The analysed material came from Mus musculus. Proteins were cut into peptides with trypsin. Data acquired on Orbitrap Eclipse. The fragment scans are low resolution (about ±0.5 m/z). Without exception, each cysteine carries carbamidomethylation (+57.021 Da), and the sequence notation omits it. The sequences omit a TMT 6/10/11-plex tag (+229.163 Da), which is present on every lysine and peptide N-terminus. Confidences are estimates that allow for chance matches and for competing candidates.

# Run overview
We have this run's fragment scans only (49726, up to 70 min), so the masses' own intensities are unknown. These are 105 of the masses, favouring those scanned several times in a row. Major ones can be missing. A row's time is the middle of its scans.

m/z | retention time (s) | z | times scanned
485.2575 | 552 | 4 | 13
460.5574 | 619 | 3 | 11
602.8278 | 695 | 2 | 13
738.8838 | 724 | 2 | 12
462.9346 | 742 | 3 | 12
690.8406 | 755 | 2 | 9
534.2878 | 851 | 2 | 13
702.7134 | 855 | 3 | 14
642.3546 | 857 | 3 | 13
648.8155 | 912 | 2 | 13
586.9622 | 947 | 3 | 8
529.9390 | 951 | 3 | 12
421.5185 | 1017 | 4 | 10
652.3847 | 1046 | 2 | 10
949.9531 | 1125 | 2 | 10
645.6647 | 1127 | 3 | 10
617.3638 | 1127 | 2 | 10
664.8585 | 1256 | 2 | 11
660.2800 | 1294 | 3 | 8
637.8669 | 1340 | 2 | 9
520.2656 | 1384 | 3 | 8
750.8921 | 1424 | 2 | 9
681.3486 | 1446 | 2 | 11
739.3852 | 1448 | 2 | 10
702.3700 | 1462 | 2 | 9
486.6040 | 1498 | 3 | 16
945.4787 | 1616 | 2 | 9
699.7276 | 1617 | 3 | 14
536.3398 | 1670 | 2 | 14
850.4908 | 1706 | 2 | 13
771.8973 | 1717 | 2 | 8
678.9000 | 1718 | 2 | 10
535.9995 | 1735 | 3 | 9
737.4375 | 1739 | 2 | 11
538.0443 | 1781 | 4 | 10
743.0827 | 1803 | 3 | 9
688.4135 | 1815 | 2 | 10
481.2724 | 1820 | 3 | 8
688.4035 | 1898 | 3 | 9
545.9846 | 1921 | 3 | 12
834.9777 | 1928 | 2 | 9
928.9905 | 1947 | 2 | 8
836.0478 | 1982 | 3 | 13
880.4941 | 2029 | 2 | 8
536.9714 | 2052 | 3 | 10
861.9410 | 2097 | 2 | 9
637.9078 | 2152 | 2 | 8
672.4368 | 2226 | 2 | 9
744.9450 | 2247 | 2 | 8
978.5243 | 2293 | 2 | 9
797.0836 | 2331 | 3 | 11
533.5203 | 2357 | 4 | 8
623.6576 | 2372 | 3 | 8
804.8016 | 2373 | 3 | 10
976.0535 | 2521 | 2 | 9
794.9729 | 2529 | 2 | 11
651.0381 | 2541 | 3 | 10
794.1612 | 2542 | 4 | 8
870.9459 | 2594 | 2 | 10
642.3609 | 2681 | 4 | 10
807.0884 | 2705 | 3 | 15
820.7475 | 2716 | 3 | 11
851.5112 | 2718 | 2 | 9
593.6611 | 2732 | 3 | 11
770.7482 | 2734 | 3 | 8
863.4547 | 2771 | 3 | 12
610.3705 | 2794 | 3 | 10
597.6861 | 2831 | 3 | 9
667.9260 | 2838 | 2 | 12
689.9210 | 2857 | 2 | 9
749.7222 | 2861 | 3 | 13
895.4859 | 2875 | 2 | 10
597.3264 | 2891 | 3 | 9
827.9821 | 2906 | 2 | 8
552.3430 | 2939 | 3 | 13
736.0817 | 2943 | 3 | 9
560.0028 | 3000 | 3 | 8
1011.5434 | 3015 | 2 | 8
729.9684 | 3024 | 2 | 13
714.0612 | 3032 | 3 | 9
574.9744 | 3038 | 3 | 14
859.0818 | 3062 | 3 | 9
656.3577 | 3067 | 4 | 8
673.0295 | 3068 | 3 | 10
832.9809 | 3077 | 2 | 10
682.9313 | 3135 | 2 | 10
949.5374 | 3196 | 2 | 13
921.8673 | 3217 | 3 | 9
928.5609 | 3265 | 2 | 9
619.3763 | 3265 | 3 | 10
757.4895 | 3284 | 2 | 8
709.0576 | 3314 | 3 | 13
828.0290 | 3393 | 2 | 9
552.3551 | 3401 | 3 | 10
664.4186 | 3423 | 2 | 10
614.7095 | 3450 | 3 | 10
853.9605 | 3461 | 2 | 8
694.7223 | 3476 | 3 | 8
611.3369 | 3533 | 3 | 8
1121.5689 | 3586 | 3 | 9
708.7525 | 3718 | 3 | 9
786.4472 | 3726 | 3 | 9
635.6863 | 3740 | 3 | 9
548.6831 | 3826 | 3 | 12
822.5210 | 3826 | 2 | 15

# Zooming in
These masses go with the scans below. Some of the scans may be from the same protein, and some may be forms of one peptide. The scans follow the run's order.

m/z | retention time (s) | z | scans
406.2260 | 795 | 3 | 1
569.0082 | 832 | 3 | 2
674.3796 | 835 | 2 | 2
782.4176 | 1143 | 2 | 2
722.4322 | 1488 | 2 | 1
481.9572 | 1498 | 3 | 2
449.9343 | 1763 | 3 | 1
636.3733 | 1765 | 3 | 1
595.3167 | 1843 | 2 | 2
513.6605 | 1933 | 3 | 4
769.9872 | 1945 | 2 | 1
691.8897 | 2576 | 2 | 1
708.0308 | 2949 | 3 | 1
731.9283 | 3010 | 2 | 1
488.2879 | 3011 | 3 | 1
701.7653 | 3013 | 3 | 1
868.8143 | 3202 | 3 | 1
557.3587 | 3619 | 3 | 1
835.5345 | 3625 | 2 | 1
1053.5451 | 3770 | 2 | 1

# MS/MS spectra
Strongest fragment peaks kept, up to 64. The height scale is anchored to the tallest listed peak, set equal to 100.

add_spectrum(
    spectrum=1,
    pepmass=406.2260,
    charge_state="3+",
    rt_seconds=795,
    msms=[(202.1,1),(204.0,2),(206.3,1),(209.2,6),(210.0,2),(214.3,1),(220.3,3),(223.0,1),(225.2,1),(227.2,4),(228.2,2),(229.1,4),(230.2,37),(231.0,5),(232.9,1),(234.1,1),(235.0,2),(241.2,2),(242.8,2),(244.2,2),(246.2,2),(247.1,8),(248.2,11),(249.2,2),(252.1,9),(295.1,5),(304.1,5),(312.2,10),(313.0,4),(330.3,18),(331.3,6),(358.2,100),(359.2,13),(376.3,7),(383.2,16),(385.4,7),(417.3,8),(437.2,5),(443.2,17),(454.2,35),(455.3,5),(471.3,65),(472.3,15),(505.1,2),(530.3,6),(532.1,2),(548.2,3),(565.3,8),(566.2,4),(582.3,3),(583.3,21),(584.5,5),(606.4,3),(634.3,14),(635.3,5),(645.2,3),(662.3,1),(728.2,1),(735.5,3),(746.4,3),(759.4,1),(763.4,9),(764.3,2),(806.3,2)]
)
Peak assignments: 295.1 y(2)-NH3 | 312.2 y(2) | 330.3 a(1) | 358.2 b(1) | 359.2 b(1) isotope | 383.2 y(3) | 437.2 y(4)-NH3 | 443.2 a(2) | 454.2 y(4) | 455.3 y(4) isotope | 471.3 b(2) | 472.3 b(2) isotope | 583.3 y(5) | 584.5 y(5) isotope | 606.4 a(3) | 634.3 b(3) | 635.3 b(3) isotope | 763.4 b(4) | 764.3 b(4) isotope
Putative peptide: QLYEAAHR
Match confidence: confident, 99%
Lower-ranked matches: n/a
Source protein: Malonyl-CoA-acyl carrier protein transacylase, mitochondrial (Mcat, Q8R3F5)

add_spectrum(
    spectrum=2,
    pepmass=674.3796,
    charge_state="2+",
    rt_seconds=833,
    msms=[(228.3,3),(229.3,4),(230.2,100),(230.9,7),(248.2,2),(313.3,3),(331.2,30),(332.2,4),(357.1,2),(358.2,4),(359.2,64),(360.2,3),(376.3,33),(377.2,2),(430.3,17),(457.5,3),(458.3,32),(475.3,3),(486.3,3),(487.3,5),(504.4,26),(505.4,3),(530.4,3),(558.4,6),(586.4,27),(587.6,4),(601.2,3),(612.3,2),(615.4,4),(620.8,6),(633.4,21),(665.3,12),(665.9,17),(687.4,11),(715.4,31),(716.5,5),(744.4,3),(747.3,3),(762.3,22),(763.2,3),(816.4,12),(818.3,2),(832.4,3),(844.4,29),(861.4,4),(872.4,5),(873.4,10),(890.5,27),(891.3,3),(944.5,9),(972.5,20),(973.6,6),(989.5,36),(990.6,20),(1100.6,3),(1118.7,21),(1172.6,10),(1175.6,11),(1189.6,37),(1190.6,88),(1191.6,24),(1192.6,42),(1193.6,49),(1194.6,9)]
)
Peak assignments: 331.2 a(1) | 358.2 y(1)-H2O | 359.2 b(1) | 360.2 b(1) isotope | 376.3 y(1) | 377.2 y(1) isotope | 430.3 a(2) | 458.3 b(2) | 487.3 y(2)-NH3 | 504.4 y(2) | 505.4 y(2) isotope | 558.4 a(3) | 586.4 b(3) | 615.4 y(3)-H2O | 633.4 y(3) | 665.3 precursor-H2O 2+ | 687.4 a(4) | 715.4 b(4) | 716.5 b(4) isotope | 744.4 y(4)-H2O | 762.3 y(4) | 763.2 y(4) isotope | 816.4 a(5) | 844.4 b(5) | 872.4 y(5)-H2O | 873.4 y(5)-NH3 | 890.5 y(5) | 891.3 y(5) isotope | 972.5 b(6) | 973.6 b(6) isotope | 989.5 y(6) | 990.6 y(6) isotope
Putative peptide: EVQEEQK
Match confidence: confident, 99%
Lower-ranked matches: n/a
Source protein: NAD(P)H dehydrogenase [quinone] 1 (Nqo1, Q64669)

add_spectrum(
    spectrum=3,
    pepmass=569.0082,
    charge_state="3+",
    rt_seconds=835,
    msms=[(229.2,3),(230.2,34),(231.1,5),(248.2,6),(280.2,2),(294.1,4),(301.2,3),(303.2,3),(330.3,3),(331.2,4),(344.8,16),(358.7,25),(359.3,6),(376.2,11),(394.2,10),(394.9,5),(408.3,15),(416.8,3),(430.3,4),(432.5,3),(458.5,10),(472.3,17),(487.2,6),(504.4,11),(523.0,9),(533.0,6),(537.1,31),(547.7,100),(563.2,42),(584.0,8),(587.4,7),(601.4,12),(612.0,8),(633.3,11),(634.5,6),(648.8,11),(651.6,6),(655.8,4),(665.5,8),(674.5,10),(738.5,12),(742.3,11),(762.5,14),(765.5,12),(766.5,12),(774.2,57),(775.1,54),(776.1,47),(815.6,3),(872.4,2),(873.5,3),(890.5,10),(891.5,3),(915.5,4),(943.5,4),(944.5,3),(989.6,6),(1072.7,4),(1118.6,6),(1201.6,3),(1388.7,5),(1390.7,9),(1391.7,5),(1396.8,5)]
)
Against scan 2, the neutral mass is about 357.26 Da heavier. Recurring here: that scan's y(1), y(2), y(3), y(4), y(5) and y(6). Shifted by that mass: that scan's b(2) to 815.6 (b(3) here), b(3) to 943.5 (b(4) here), b(4) to 1072.7 (b(5) here), b(5) to 1201.6 (b(6) here).
Peak assignments: 358.7 b(2) 2+ | 376.2 y(1) | 408.3 b(3) 2+ | 472.3 b(4) 2+ | 504.4 y(2) | 537.1 b(5) 2+ | 563.2 precursor-H2O 3+ | 587.4 b(1) | 601.4 b(6) 2+ | 633.3 y(3) | 665.5 b(7) 2+ | 762.5 y(4) | 815.6 b(3) | 873.5 y(5)-NH3 | 890.5 y(5) | 891.5 y(5) isotope | 943.5 b(4) | 989.6 y(6) | 1072.7 b(5) | 1118.6 y(7) | 1201.6 b(6)
Putative peptide: KEVQEEQK
Match confidence: confident, 99%
Lower-ranked matches: n/a
Source protein: NAD(P)H dehydrogenase [quinone] 1 (Nqo1, Q64669)

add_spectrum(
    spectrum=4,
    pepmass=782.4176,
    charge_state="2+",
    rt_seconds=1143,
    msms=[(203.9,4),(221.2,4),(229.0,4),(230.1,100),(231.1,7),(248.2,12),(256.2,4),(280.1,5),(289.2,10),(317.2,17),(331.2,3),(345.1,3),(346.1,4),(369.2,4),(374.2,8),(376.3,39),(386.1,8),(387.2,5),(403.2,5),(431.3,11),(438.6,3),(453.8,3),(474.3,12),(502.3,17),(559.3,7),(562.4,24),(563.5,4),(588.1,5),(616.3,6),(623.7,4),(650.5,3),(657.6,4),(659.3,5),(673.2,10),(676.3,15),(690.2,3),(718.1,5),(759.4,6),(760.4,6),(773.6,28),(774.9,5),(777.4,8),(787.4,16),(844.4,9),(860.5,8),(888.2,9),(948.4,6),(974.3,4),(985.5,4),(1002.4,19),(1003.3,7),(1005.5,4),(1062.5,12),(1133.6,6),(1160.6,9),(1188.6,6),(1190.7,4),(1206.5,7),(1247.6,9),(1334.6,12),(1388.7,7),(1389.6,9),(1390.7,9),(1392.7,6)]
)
Peak assignments: 289.2 a(1) | 317.2 b(1) | 346.1 a(2) | 374.2 b(2) | 376.3 y(1) | 403.2 a(3) | 431.3 b(3) | 474.3 a(4) | 502.3 b(4) | 559.3 b(5) | 562.4 y(2) | 563.5 y(2) isotope | 616.3 b(6) | 659.3 y(3)-NH3 | 673.2 b(7) | 676.3 y(3) | 760.4 y(4)-NH3 | 773.6 precursor-H2O 2+ | 777.4 y(4) | 787.4 b(8) | 860.5 a(9) | 948.4 y(6) | 985.5 b(10)-NH3 | 1002.4 b(10) | 1003.3 b(10) isotope | 1005.5 y(7) | 1062.5 y(8) | 1133.6 y(9) | 1160.6 a(11) | 1188.6 b(11) | 1190.7 y(10) | 1247.6 y(11)
Putative peptide: SGGAGGGNTNWK
Match confidence: confident, 99%
Lower-ranked matches: n/a
Source protein: Replication protein A 70 kDa DNA-binding subunit (Rpa1, Q8VEE4)

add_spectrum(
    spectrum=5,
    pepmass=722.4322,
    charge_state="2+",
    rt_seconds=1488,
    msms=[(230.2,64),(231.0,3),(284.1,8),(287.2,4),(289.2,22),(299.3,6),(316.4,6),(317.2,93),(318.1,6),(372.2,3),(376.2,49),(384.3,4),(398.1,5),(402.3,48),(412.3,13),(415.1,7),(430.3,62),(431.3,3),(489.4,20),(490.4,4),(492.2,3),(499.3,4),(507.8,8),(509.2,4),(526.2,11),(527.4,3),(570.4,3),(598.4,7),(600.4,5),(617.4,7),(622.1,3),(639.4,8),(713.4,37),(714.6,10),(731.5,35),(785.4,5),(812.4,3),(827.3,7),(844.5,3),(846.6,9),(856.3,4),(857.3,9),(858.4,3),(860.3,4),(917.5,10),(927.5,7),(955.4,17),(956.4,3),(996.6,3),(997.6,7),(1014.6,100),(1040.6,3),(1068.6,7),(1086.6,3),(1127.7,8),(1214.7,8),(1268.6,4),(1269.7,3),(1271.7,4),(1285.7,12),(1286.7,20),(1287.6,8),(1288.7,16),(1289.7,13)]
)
Peak assignments: 289.2 a(1) | 317.2 b(1) | 376.2 y(1) | 402.3 a(2) | 412.3 b(2)-H2O | 430.3 b(2) | 431.3 b(2) isotope | 489.4 y(2) | 490.4 y(2) isotope | 507.8 y(7) 2+ | 527.4 b(3) | 570.4 a(4) | 598.4 b(4) | 600.4 y(3)-NH3 | 617.4 y(3) | 731.5 y(4) | 827.3 b(6) | 846.6 y(5) | 917.5 y(6) | 927.5 a(7) | 955.4 b(7) | 956.4 b(7) isotope | 996.6 y(7)-H2O | 997.6 y(7)-NH3 | 1014.6 y(7) | 1040.6 a(8) | 1068.6 b(8) | 1127.7 y(8)
Putative peptide: SIPADNQIK
Match confidence: confident, 99%
Lower-ranked matches: n/a
Source protein: NAD(P)H dehydrogenase [quinone] 1 (Nqo1, Q64669)

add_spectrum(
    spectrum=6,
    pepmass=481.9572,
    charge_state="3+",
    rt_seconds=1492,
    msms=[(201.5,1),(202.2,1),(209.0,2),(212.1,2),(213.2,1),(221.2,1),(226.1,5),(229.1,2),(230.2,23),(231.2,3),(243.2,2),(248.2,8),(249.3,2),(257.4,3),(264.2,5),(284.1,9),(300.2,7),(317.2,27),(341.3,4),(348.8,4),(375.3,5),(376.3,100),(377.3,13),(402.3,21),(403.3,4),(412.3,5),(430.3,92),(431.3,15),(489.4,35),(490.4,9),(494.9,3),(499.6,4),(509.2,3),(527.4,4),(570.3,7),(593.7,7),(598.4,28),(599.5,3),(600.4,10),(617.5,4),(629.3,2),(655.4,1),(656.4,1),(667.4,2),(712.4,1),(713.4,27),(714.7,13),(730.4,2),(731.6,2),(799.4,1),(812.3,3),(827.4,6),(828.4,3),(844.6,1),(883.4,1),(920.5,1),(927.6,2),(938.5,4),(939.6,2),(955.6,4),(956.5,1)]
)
The same neutral mass as scan 5, at another charge and at about the same time. Recurring here: scan 5's b(3), b(4), b(6), b(7), y(1), y(2), y(3) and y(4).
Peak assignments: 317.2 b(1) | 376.3 y(1) | 377.3 y(1) isotope | 402.3 a(2) | 412.3 b(2)-H2O | 430.3 b(2) | 431.3 b(2) isotope | 489.4 y(2) | 490.4 y(2) isotope | 527.4 b(3) | 598.4 b(4) | 600.4 y(3)-NH3 | 617.5 y(3) | 713.4 b(5) | 731.6 y(4) | 827.4 b(6) | 828.4 b(6) isotope | 938.5 b(7)-NH3 | 939.6 b(7)-NH3 isotope | 955.6 b(7) | 956.5 b(7) isotope
Putative peptide: SIPADNQIK
Match confidence: confident, 99%
Lower-ranked matches: n/a
Source protein: NAD(P)H dehydrogenase [quinone] 1 (Nqo1, Q64669)

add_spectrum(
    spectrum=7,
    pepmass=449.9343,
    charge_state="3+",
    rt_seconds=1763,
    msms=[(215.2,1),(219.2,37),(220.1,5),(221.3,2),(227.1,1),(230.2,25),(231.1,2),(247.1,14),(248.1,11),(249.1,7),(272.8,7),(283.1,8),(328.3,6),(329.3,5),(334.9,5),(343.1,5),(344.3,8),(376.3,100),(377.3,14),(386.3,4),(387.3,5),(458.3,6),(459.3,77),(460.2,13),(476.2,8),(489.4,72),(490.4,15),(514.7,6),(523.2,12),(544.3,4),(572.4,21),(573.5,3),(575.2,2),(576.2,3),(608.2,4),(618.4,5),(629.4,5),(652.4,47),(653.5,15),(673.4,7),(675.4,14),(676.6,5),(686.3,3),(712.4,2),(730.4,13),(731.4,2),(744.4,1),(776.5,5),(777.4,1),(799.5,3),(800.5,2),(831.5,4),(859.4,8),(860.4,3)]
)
Peak assignments: 230.2 b(2) 2+ | 344.3 b(1) | 376.3 y(1) | 377.3 y(1) isotope | 459.3 b(2) | 460.2 b(2) isotope | 489.4 y(2) | 490.4 y(2) isotope | 544.3 a(3) | 572.4 b(3) | 573.5 b(3) isotope | 618.4 y(3) | 673.4 b(4) | 675.4 y(4) | 676.6 y(4) isotope | 730.4 b(5) | 731.4 b(5) isotope | 776.5 y(5) | 777.4 y(5) isotope | 859.4 b(6) | 860.4 b(6) isotope
Putative peptide: NDITGELK
Match confidence: confident, 99%
Lower-ranked matches: n/a
Source protein: NAD(P)H dehydrogenase [quinone] 1 (Nqo1, Q64669)

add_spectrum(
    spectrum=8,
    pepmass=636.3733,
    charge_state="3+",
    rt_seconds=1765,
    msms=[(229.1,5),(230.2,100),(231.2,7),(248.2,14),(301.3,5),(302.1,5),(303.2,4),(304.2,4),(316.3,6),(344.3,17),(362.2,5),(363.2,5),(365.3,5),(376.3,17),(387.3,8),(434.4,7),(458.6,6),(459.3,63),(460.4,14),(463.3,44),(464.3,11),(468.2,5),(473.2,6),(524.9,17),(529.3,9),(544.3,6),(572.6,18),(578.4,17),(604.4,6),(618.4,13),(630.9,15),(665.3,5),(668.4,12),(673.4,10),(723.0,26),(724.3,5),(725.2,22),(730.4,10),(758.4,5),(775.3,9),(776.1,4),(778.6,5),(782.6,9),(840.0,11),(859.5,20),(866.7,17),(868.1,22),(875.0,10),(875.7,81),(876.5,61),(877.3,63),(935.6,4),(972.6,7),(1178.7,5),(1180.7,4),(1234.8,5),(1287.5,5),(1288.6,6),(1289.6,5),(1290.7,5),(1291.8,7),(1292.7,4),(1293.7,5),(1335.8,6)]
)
Compared with scan 7, the neutral mass is about 559.32 Da heavier. Shared peaks include scan 7's b(1), b(2), b(2) 2+, b(4), b(5), b(6) and y(1). Moved by the same mass: that scan's y(4) to 1234.8 (y(7) here), y(5) to 1335.8 (y(8) here).
Peak assignments: 230.2 b(2) 2+ | 316.3 a(1) | 344.3 b(1) | 376.3 y(1) | 459.3 b(2) | 460.4 b(2) isotope | 463.3 y(2) | 464.3 y(2) isotope | 524.9 y(5) 2+ | 578.4 y(3) | 668.4 y(8) 2+ | 673.4 b(4) | 723.0 b(9) 2+ | 725.2 y(9) 2+ | 730.4 b(5) | 782.6 y(10) 2+ | 859.5 b(6) | 935.6 y(4) | 972.6 b(7) | 1234.8 y(7) | 1335.8 y(8)
Putative peptide: NDITGELKDSK
Match confidence: confident, 99%
Lower-ranked matches: n/a
Source protein: NAD(P)H dehydrogenase [quinone] 1 (Nqo1, Q64669)

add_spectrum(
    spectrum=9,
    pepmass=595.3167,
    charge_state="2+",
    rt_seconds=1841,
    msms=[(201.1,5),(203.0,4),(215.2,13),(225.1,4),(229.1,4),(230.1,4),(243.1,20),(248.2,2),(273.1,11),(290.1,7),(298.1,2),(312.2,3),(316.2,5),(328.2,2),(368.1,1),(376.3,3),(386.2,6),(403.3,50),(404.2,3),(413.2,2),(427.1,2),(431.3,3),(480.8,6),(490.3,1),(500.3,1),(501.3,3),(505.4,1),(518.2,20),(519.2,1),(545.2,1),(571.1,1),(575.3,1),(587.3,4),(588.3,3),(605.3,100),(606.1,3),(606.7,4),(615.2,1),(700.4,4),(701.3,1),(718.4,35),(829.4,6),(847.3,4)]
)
Peak assignments: 587.3 b(3) | 829.4 y(7)
Putative peptide: MEPLAPM[Oxidation]R
Match confidence: leaning, 65%
Lower-ranked matches: M[Oxidation]EPLAPMR (doubtful, 5%)
Localization is not certain.
Source protein: Predicted gene, 547127 (Tmem181b-ps, B2RVR2), if the peptide is right

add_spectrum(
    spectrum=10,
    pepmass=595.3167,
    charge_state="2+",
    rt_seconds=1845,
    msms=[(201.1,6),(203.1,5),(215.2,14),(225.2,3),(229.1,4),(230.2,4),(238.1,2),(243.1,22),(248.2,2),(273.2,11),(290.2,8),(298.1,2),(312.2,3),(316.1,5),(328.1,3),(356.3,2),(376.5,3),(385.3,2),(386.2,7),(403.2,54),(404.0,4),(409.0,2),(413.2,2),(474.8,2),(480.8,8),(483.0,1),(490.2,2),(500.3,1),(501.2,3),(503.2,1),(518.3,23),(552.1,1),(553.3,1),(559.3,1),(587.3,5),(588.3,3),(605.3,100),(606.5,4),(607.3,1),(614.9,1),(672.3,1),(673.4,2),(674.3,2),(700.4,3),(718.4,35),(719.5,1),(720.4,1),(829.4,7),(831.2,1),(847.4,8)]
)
Peak assignments: 587.3 b(3) | 588.3 b(3) isotope | 829.4 y(7)
Putative peptide: MEPLAPM[Oxidation]R
Match confidence: doubtful, 35%
Lower-ranked matches: M[Oxidation]EPLAPMR (doubtful, 30%)
Localization is not certain.
Source protein: Predicted gene, 547127 (Tmem181b-ps, B2RVR2), if the peptide is right

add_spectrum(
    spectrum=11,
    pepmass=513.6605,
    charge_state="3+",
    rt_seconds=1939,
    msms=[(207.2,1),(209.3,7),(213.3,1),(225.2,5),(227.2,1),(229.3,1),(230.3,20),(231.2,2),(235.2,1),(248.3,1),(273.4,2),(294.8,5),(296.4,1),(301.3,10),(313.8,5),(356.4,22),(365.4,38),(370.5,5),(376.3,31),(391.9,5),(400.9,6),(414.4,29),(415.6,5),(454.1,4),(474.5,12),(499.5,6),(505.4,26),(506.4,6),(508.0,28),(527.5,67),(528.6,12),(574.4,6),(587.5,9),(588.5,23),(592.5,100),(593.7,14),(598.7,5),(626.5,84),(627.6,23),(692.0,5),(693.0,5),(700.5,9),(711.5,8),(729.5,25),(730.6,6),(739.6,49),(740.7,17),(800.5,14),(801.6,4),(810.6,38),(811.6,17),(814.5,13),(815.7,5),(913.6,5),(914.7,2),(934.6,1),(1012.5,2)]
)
Peak assignments: 273.4 a(1) | 301.3 b(1) | 365.4 y(4) 2+ | 376.3 y(1) | 391.9 y(5)-H2O 2+ | 400.9 y(5) 2+ | 414.4 b(2) | 474.5 b(7) 2+ | 499.5 a(3) | 505.4 y(2) | 506.4 y(2) isotope | 508.0 precursor-H2O 3+ | 527.5 b(3) | 528.6 b(3) isotope | 574.4 y(3)-H2O | 592.5 y(3) | 626.5 b(4) | 627.6 b(4) isotope | 711.5 y(4)-H2O | 729.5 y(4) | 730.6 y(4) isotope | 739.6 b(5) | 740.7 b(5) isotope | 800.5 y(5) | 801.6 y(5) isotope | 810.6 b(6) | 811.6 b(6) isotope | 913.6 y(6) | 914.7 y(6) isotope
Putative peptide: ALIVLAHSEK
Match confidence: confident, 99%
Lower-ranked matches: n/a
Source protein: NAD(P)H dehydrogenase [quinone] 1 (Nqo1, Q64669)

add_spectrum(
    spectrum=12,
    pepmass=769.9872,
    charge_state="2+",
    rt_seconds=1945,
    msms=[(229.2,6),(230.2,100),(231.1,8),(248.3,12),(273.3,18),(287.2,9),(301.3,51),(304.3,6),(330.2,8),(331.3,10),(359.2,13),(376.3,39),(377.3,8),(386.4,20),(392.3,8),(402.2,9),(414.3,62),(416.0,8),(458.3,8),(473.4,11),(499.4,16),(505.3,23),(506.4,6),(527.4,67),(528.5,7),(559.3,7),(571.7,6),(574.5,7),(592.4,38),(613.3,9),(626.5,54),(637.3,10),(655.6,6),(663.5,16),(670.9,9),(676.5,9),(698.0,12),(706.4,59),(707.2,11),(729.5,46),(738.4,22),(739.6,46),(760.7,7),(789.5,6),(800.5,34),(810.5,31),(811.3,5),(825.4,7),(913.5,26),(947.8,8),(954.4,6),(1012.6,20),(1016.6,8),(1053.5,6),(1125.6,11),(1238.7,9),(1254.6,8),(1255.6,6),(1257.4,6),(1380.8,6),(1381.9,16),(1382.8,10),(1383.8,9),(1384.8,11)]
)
Same neutral mass as scan 11, at another charge and at about the same time. Shared peaks include that scan's b(5), b(6), y(1), y(2), y(3), y(4), y(5) and y(6).
Peak assignments: 273.3 a(1) | 301.3 b(1) | 359.2 y(1)-NH3 | 376.3 y(1) | 377.3 y(1) isotope | 386.4 a(2) | 414.3 b(2) | 499.4 a(3) | 505.3 y(2) | 506.4 y(2) isotope | 527.4 b(3) | 528.5 b(3) isotope | 574.5 y(3)-H2O | 592.4 y(3) | 626.5 b(4) | 729.5 y(4) | 739.6 b(5) | 800.5 y(5) | 810.5 b(6) | 811.3 b(6) isotope | 913.5 y(6) | 947.8 b(7) | 1012.6 y(7) | 1016.6 b(8)-H2O | 1125.6 y(8) | 1238.7 y(9)
Putative peptide: ALIVLAHSEK
Match confidence: confident, 99%
Lower-ranked matches: n/a
Source protein: NAD(P)H dehydrogenase [quinone] 1 (Nqo1, Q64669)

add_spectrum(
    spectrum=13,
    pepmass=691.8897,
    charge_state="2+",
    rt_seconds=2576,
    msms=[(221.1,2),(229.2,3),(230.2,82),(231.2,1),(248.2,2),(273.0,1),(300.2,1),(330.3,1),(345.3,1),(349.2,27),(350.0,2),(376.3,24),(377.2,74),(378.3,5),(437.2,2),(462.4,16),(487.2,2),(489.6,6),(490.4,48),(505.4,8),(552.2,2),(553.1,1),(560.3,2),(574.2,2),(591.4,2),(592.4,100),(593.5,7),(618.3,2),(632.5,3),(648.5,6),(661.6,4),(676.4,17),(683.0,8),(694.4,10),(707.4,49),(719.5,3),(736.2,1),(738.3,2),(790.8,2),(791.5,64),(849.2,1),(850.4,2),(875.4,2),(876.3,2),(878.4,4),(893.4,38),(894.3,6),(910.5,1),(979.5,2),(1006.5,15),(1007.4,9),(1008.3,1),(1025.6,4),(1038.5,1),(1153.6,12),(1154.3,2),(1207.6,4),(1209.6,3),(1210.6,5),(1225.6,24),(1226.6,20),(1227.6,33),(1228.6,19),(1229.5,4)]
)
Peak assignments: 376.3 y(1) | 462.4 a(2) | 490.4 b(2) | 505.4 y(2) | 592.4 y(3) | 593.5 y(3) isotope | 648.5 a(3) | 676.4 b(3) | 683.0 precursor-H2O 2+ | 707.4 y(4) | 791.5 b(4) | 875.4 y(5)-H2O | 876.3 y(5)-H2O isotope | 878.4 b(5) | 893.4 y(5) | 894.3 y(5) isotope | 979.5 a(6)
Putative peptide: IFWDSEK
Match confidence: tentative, 50%
Lower-ranked matches: IFWSDEK (doubtful, 15%); FIWSDEK (doubtful, 10%)
These differ by one swap of neighbours.

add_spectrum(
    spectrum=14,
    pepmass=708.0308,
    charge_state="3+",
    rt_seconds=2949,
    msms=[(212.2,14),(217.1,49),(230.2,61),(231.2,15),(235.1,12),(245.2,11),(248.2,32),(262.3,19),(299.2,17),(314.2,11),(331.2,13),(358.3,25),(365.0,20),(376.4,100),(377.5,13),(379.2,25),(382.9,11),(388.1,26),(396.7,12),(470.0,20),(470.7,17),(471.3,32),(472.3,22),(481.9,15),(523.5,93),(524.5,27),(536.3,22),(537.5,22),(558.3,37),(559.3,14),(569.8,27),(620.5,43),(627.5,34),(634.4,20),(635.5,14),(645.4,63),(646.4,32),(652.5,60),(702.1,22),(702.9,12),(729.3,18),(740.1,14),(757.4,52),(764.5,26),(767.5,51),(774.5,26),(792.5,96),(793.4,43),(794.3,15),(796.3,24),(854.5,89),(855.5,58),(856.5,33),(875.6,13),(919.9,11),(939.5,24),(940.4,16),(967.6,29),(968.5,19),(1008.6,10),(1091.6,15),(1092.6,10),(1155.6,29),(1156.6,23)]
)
Peak assignments: 262.3 y(2) 2+ | 358.3 b(1) or y(1)-H2O | 376.4 y(1) | 377.5 y(1) isotope | 471.3 b(2) | 523.5 y(2) | 524.5 y(2) isotope | 558.3 b(3) | 559.3 b(3) isotope | 627.5 b(4)-H2O | 634.4 y(3)-H2O | 645.4 b(4) | 646.4 b(4) isotope | 652.5 y(3) | 702.1 precursor-H2O 3+ | 764.5 a(5) | 767.5 y(4) | 792.5 b(5) | 793.4 b(5) isotope | 854.5 y(5) | 855.5 y(5) isotope | 939.5 b(6) | 940.4 b(6) isotope | 967.6 y(6) | 968.5 y(6) isotope | 1155.6 b(8) | 1156.6 b(8) isotope
Putative peptide: QISSFM[Oxidation]SEISDEFK
Match confidence: confident, 99%
Lower-ranked matches: n/a
Source protein: Coatomer subunit gamma-1 (Copg1, Q9QZE5)

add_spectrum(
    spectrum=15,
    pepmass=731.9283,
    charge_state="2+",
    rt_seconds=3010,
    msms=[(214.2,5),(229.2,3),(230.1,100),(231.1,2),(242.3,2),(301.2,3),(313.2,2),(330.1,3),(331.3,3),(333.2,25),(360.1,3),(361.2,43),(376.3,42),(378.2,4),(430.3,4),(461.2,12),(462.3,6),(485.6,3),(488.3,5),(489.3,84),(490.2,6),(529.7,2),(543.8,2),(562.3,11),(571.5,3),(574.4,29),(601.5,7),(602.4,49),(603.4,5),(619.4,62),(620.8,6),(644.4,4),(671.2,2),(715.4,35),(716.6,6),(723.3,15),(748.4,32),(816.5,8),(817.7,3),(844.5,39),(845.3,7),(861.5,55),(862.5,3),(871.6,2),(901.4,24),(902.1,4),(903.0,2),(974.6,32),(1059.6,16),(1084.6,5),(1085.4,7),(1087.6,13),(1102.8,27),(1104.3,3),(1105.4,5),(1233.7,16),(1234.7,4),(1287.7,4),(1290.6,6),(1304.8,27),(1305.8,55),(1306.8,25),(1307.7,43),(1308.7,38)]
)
Peak assignments: 333.2 a(1) | 361.2 b(1) | 376.3 y(1) | 461.2 a(2) | 489.3 b(2) | 490.2 b(2) isotope | 562.3 y(2) | 574.4 a(3) | 602.4 b(3) | 603.4 b(3) isotope | 619.4 y(3) | 715.4 b(4) | 716.6 b(4) isotope | 723.3 precursor-H2O 2+ | 748.4 y(4) | 816.5 a(5) | 844.5 b(5) | 845.3 b(5) isotope | 861.5 y(5) | 862.5 y(5) isotope | 901.4 b(6) | 974.6 y(6) | 1059.6 a(7) | 1084.6 y(7)-H2O | 1087.6 b(7) | 1102.8 y(7)
Putative peptide: MQILEGWK
Match confidence: confident, 99%
Lower-ranked matches: n/a
Source protein: NAD(P)H dehydrogenase [quinone] 1 (Nqo1, Q64669)

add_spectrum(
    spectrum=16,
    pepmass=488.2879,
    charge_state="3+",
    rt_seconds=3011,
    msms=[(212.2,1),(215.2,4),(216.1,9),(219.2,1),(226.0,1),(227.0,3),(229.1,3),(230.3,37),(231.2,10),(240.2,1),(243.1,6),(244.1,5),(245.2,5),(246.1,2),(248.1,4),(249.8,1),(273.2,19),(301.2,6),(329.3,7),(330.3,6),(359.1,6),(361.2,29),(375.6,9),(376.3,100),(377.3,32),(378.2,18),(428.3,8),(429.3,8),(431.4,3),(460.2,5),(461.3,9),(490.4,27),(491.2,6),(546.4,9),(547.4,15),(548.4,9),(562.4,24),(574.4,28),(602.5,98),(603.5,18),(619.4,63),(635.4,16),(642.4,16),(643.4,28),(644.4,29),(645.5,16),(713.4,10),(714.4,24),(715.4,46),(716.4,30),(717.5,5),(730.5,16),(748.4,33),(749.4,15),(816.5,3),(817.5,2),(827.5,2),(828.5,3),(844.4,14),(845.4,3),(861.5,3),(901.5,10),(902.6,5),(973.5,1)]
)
Same neutral mass as scan 15, at another charge and at about the same time. The peaks in common include scan 15's b(4), b(5), b(6), y(1), y(2), y(3), y(4) and y(5).
Peak assignments: 361.2 b(1) | 376.3 y(1) | 377.3 y(1) isotope | 431.4 y(5) 2+ | 461.3 a(2) | 562.4 y(2) | 574.4 a(3) | 602.5 b(3) | 603.5 b(3) isotope | 619.4 y(3) | 715.4 b(4) | 748.4 y(4) | 749.4 y(4) isotope | 827.5 b(5)-NH3 | 844.4 b(5) | 845.4 b(5) isotope | 861.5 y(5) | 901.5 b(6) | 902.6 b(6) isotope
Putative peptide: MQILEGWK
Match confidence: confident, 99%
Lower-ranked matches: n/a
Source protein: NAD(P)H dehydrogenase [quinone] 1 (Nqo1, Q64669)

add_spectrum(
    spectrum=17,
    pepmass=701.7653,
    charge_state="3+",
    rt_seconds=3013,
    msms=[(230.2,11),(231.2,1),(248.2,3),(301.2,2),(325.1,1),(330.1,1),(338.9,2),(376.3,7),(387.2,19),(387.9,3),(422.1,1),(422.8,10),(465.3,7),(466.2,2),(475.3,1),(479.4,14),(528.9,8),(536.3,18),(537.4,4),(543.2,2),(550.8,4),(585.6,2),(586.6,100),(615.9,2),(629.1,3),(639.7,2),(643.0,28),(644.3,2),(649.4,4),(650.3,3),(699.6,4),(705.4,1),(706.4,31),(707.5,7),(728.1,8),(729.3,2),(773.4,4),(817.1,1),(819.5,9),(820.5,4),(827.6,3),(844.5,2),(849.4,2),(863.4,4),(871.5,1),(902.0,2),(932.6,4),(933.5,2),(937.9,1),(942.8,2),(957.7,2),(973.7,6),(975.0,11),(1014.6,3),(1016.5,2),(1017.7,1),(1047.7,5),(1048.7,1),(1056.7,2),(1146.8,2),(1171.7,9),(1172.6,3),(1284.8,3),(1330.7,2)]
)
Peak assignments: 301.2 b(1) | 376.3 y(1) | 387.2 b(3) 2+ | 422.8 b(4) 2+ | 479.4 b(5) 2+ | 528.9 b(6) 2+ | 536.3 y(2) | 537.4 y(2) isotope | 586.6 b(7) 2+ | 643.0 b(8) 2+ | 649.4 y(3) | 699.6 b(9) 2+ | 706.4 y(4) | 707.5 y(4) isotope | 728.1 b(10) 2+ | 773.4 b(3) | 819.5 y(5) | 820.5 y(5) isotope | 902.0 y(12) 2+ | 932.6 y(6) | 933.5 y(6) isotope | 1047.7 y(7) | 1048.7 y(7) isotope | 1056.7 b(6) | 1171.7 b(7) | 1172.6 b(7) isotope | 1284.8 b(8)
Putative peptide: AKDALVDIIGICK
Match confidence: confident, 99%
Lower-ranked matches: n/a
Source protein: Replication protein A 70 kDa DNA-binding subunit (Rpa1, Q8VEE4)

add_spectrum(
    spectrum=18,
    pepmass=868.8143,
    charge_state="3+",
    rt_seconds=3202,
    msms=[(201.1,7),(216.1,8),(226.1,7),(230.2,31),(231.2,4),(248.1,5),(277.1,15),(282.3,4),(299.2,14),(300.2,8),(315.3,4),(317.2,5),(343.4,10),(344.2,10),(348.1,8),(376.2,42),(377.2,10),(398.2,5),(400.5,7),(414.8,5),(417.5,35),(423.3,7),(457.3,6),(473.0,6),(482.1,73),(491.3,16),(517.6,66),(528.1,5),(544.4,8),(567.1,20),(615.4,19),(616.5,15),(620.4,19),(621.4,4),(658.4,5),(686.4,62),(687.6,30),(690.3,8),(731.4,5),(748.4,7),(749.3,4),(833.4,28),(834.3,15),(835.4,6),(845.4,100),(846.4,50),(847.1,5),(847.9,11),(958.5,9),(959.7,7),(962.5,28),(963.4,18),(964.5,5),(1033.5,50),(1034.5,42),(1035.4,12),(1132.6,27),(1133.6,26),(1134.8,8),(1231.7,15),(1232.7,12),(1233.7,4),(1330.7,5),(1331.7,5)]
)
Peak assignments: 315.3 a(1) | 376.2 y(1) | 377.2 y(1) isotope | 417.5 b(6) 2+ | 423.3 y(5) 2+ | 457.3 b(2) | 491.3 y(2) | 544.4 b(3) | 615.4 b(4) | 620.4 y(3) | 621.4 y(3) isotope | 658.4 a(5) | 686.4 b(5) | 687.6 y(10) 2+ | 731.4 y(4)-NH3 | 748.4 y(4) | 749.3 y(4) isotope | 833.4 b(6) | 834.3 b(6) isotope | 845.4 y(5) | 846.4 y(5) isotope | 958.5 y(6) | 962.5 b(7) | 963.4 b(7) isotope | 1033.5 b(8) | 1132.6 b(9) | 1231.7 b(10) | 1232.7 b(10) isotope | 1330.7 b(11) | 1331.7 b(11) isotope
Putative peptide: INSAAFEAVVVTNTIPQEDK
Match confidence: confident, 99%
Lower-ranked matches: n/a
Source protein: Ribose-phosphate pyrophosphokinase 2 (Prps2, Q9CS42)

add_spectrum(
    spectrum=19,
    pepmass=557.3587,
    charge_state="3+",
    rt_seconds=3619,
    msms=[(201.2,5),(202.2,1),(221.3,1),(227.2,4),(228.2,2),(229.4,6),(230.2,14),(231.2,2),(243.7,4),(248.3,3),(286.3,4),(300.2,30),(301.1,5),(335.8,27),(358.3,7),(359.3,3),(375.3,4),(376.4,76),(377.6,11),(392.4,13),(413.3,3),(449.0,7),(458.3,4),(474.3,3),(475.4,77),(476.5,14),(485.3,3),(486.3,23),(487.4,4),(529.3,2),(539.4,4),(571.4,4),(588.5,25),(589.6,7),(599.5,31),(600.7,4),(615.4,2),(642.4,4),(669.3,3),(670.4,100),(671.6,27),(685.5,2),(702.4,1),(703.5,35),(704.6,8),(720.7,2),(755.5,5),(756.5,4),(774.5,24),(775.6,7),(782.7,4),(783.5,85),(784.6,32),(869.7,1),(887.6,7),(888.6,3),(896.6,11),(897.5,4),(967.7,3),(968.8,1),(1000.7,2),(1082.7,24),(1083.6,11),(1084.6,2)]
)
Peak assignments: 300.2 b(3) 2+ | 335.8 b(4) 2+ | 376.4 y(1) | 377.6 y(1) isotope | 392.4 b(5) 2+ | 449.0 b(6) 2+ | 475.4 y(2) | 476.5 y(2) isotope | 486.3 b(2) | 487.4 b(2) isotope | 588.5 y(3) | 599.5 b(3) | 642.4 a(4) | 670.4 b(4) | 671.6 b(4) isotope | 703.5 y(4) | 704.6 y(4) isotope | 774.5 y(5) | 775.6 y(5) isotope | 783.5 b(5) | 784.6 b(5) isotope | 887.6 y(6) | 888.6 y(6) isotope | 896.6 b(6) | 897.5 b(6) isotope | 967.7 b(7) | 968.8 b(7) isotope | 1000.7 y(7) | 1082.7 b(8) | 1083.6 b(8) isotope
Putative peptide: QQLAILADLVK
Match confidence: confident, 99%
Lower-ranked matches: n/a
Source protein: Ectonucleoside triphosphate diphosphohydrolase 7 (Entpd7, Q3TCT4)

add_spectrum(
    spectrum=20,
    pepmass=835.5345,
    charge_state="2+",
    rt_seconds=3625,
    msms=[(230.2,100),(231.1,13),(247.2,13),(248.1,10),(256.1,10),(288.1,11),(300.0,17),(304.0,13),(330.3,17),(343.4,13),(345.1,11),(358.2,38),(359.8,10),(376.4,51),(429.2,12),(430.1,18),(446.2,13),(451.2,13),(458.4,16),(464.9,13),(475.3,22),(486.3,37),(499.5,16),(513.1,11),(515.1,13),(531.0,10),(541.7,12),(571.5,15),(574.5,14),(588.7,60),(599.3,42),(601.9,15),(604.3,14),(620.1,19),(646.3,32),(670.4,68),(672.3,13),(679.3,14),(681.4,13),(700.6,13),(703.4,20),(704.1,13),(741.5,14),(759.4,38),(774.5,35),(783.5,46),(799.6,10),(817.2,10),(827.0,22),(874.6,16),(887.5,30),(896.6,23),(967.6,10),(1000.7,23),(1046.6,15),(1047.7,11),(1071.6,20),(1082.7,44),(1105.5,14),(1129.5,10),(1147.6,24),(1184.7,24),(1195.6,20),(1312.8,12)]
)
The same neutral mass as scan 19, at another charge and at about the same time. Shared peaks include scan 19's b(7), b(8), y(1), y(2), y(4), y(5), y(6) and y(7).
Peak assignments: 330.3 a(1) | 358.2 b(1) | 376.4 y(1) | 458.4 a(2) or y(2)-NH3 | 475.3 y(2) | 486.3 b(2) | 599.3 b(3) | 670.4 b(4) | 703.4 y(4) | 774.5 y(5) | 783.5 b(5) | 887.5 y(6) | 896.6 b(6) | 967.6 b(7) | 1000.7 y(7) | 1071.6 y(8) | 1082.7 b(8) | 1184.7 y(9) | 1195.6 b(9) | 1312.8 y(10)
Putative peptide: QQLAILADLVK
Match confidence: confident, 99%
Lower-ranked matches: n/a
Source protein: Ectonucleoside triphosphate diphosphohydrolase 7 (Entpd7, Q3TCT4)

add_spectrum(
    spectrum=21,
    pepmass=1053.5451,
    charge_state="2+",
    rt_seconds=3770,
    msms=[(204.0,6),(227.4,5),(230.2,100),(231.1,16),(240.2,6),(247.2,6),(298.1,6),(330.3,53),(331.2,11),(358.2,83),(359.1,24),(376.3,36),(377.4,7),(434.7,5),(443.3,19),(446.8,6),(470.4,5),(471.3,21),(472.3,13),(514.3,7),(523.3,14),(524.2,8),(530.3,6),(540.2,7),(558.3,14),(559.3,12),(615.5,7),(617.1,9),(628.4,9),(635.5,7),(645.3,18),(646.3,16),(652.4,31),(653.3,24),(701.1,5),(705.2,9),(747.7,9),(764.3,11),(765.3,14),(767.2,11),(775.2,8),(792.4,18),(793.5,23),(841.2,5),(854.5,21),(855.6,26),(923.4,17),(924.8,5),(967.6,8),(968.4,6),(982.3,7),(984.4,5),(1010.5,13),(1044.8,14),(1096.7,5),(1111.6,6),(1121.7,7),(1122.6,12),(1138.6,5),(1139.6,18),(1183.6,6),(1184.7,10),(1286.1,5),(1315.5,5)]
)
Compared with scan 14, this peptide measures about 15.99 Da lighter. Recurring here: that scan's b(4), b(5), y(1), y(2), y(3), y(4), y(5) and y(6). Moved by the same mass: that scan's b(6) to 923.4, b(8) to 1139.6.
Peak assignments: 330.3 a(1) | 358.2 b(1) | 359.1 b(1) isotope | 376.3 y(1) | 377.4 y(1) isotope | 443.3 a(2) | 471.3 b(2) | 523.3 y(2) | 530.3 a(3) | 540.2 b(3)-H2O | 558.3 b(3) | 628.4 b(4)-NH3 | 645.3 b(4) | 652.4 y(3) | 764.3 a(5) | 767.2 y(4) | 775.2 b(5)-NH3 or y(11) 2+ | 792.4 b(5) | 854.5 y(5) | 923.4 b(6) | 967.6 y(6) | 968.4 y(6) isotope | 1010.5 b(7) | 1044.8 precursor-H2O 2+ | 1096.7 y(7) | 1111.6 a(8) | 1121.7 b(8)-H2O | 1122.6 b(8)-NH3 | 1139.6 b(8) | 1183.6 y(8)
Putative peptide: QISSFMSEISDEFK
Match confidence: confident, 99%
Lower-ranked matches: n/a
Source protein: Coatomer subunit gamma-1 (Copg1, Q9QZE5)

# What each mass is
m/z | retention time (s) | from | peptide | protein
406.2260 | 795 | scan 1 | QLYEAAHR | Mcat
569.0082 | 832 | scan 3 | KEVQEEQK | Nqo1
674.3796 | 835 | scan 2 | EVQEEQK | Nqo1
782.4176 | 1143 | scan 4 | SGGAGGGNTNWK | Rpa1
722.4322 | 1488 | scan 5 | SIPADNQIK | Nqo1
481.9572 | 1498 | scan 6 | SIPADNQIK | Nqo1
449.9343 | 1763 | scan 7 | NDITGELK | Nqo1
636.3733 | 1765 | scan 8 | NDITGELKDSK | Nqo1
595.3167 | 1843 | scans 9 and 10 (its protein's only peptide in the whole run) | MEPLAPM[Oxidation]R (uncertain) | Tmem181b-ps, if the peptide is right (rests on one peptide)
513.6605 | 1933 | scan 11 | ALIVLAHSEK | Nqo1
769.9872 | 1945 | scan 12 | ALIVLAHSEK | Nqo1
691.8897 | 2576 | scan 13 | IFWDSEK (only a guess) | -
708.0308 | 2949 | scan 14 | QISSFM[Oxidation]SEISDEFK | Copg1
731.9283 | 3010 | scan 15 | MQILEGWK | Nqo1
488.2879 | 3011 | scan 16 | MQILEGWK | Nqo1
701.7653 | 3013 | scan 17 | AKDALVDIIGICK | Rpa1
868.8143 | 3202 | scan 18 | INSAAFEAVVVTNTIPQEDK | Prps2
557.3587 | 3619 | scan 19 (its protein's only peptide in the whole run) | QQLAILADLVK | Entpd7 (rests on one peptide)
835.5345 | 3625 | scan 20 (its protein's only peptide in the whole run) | QQLAILADLVK | Entpd7 (rests on one peptide)
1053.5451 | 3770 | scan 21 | QISSFMSEISDEFK | Copg1

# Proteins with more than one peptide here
- Scans 2, 3, 5, 6, 7, 8, 11, 12, 15 and 16: 7 peptides of NAD(P)H dehydrogenase [quinone] 1 (Nqo1, Q64669). These scans cover residues 6-15, 54-64, 202-209, 241-248 and 263-271 of its 274 residues.
- Scans 4 and 17: 2 peptides of Replication protein A 70 kDa DNA-binding subunit (Rpa1, Q8VEE4). These scans cover residues 321-333 and 441-452 of its 623 residues.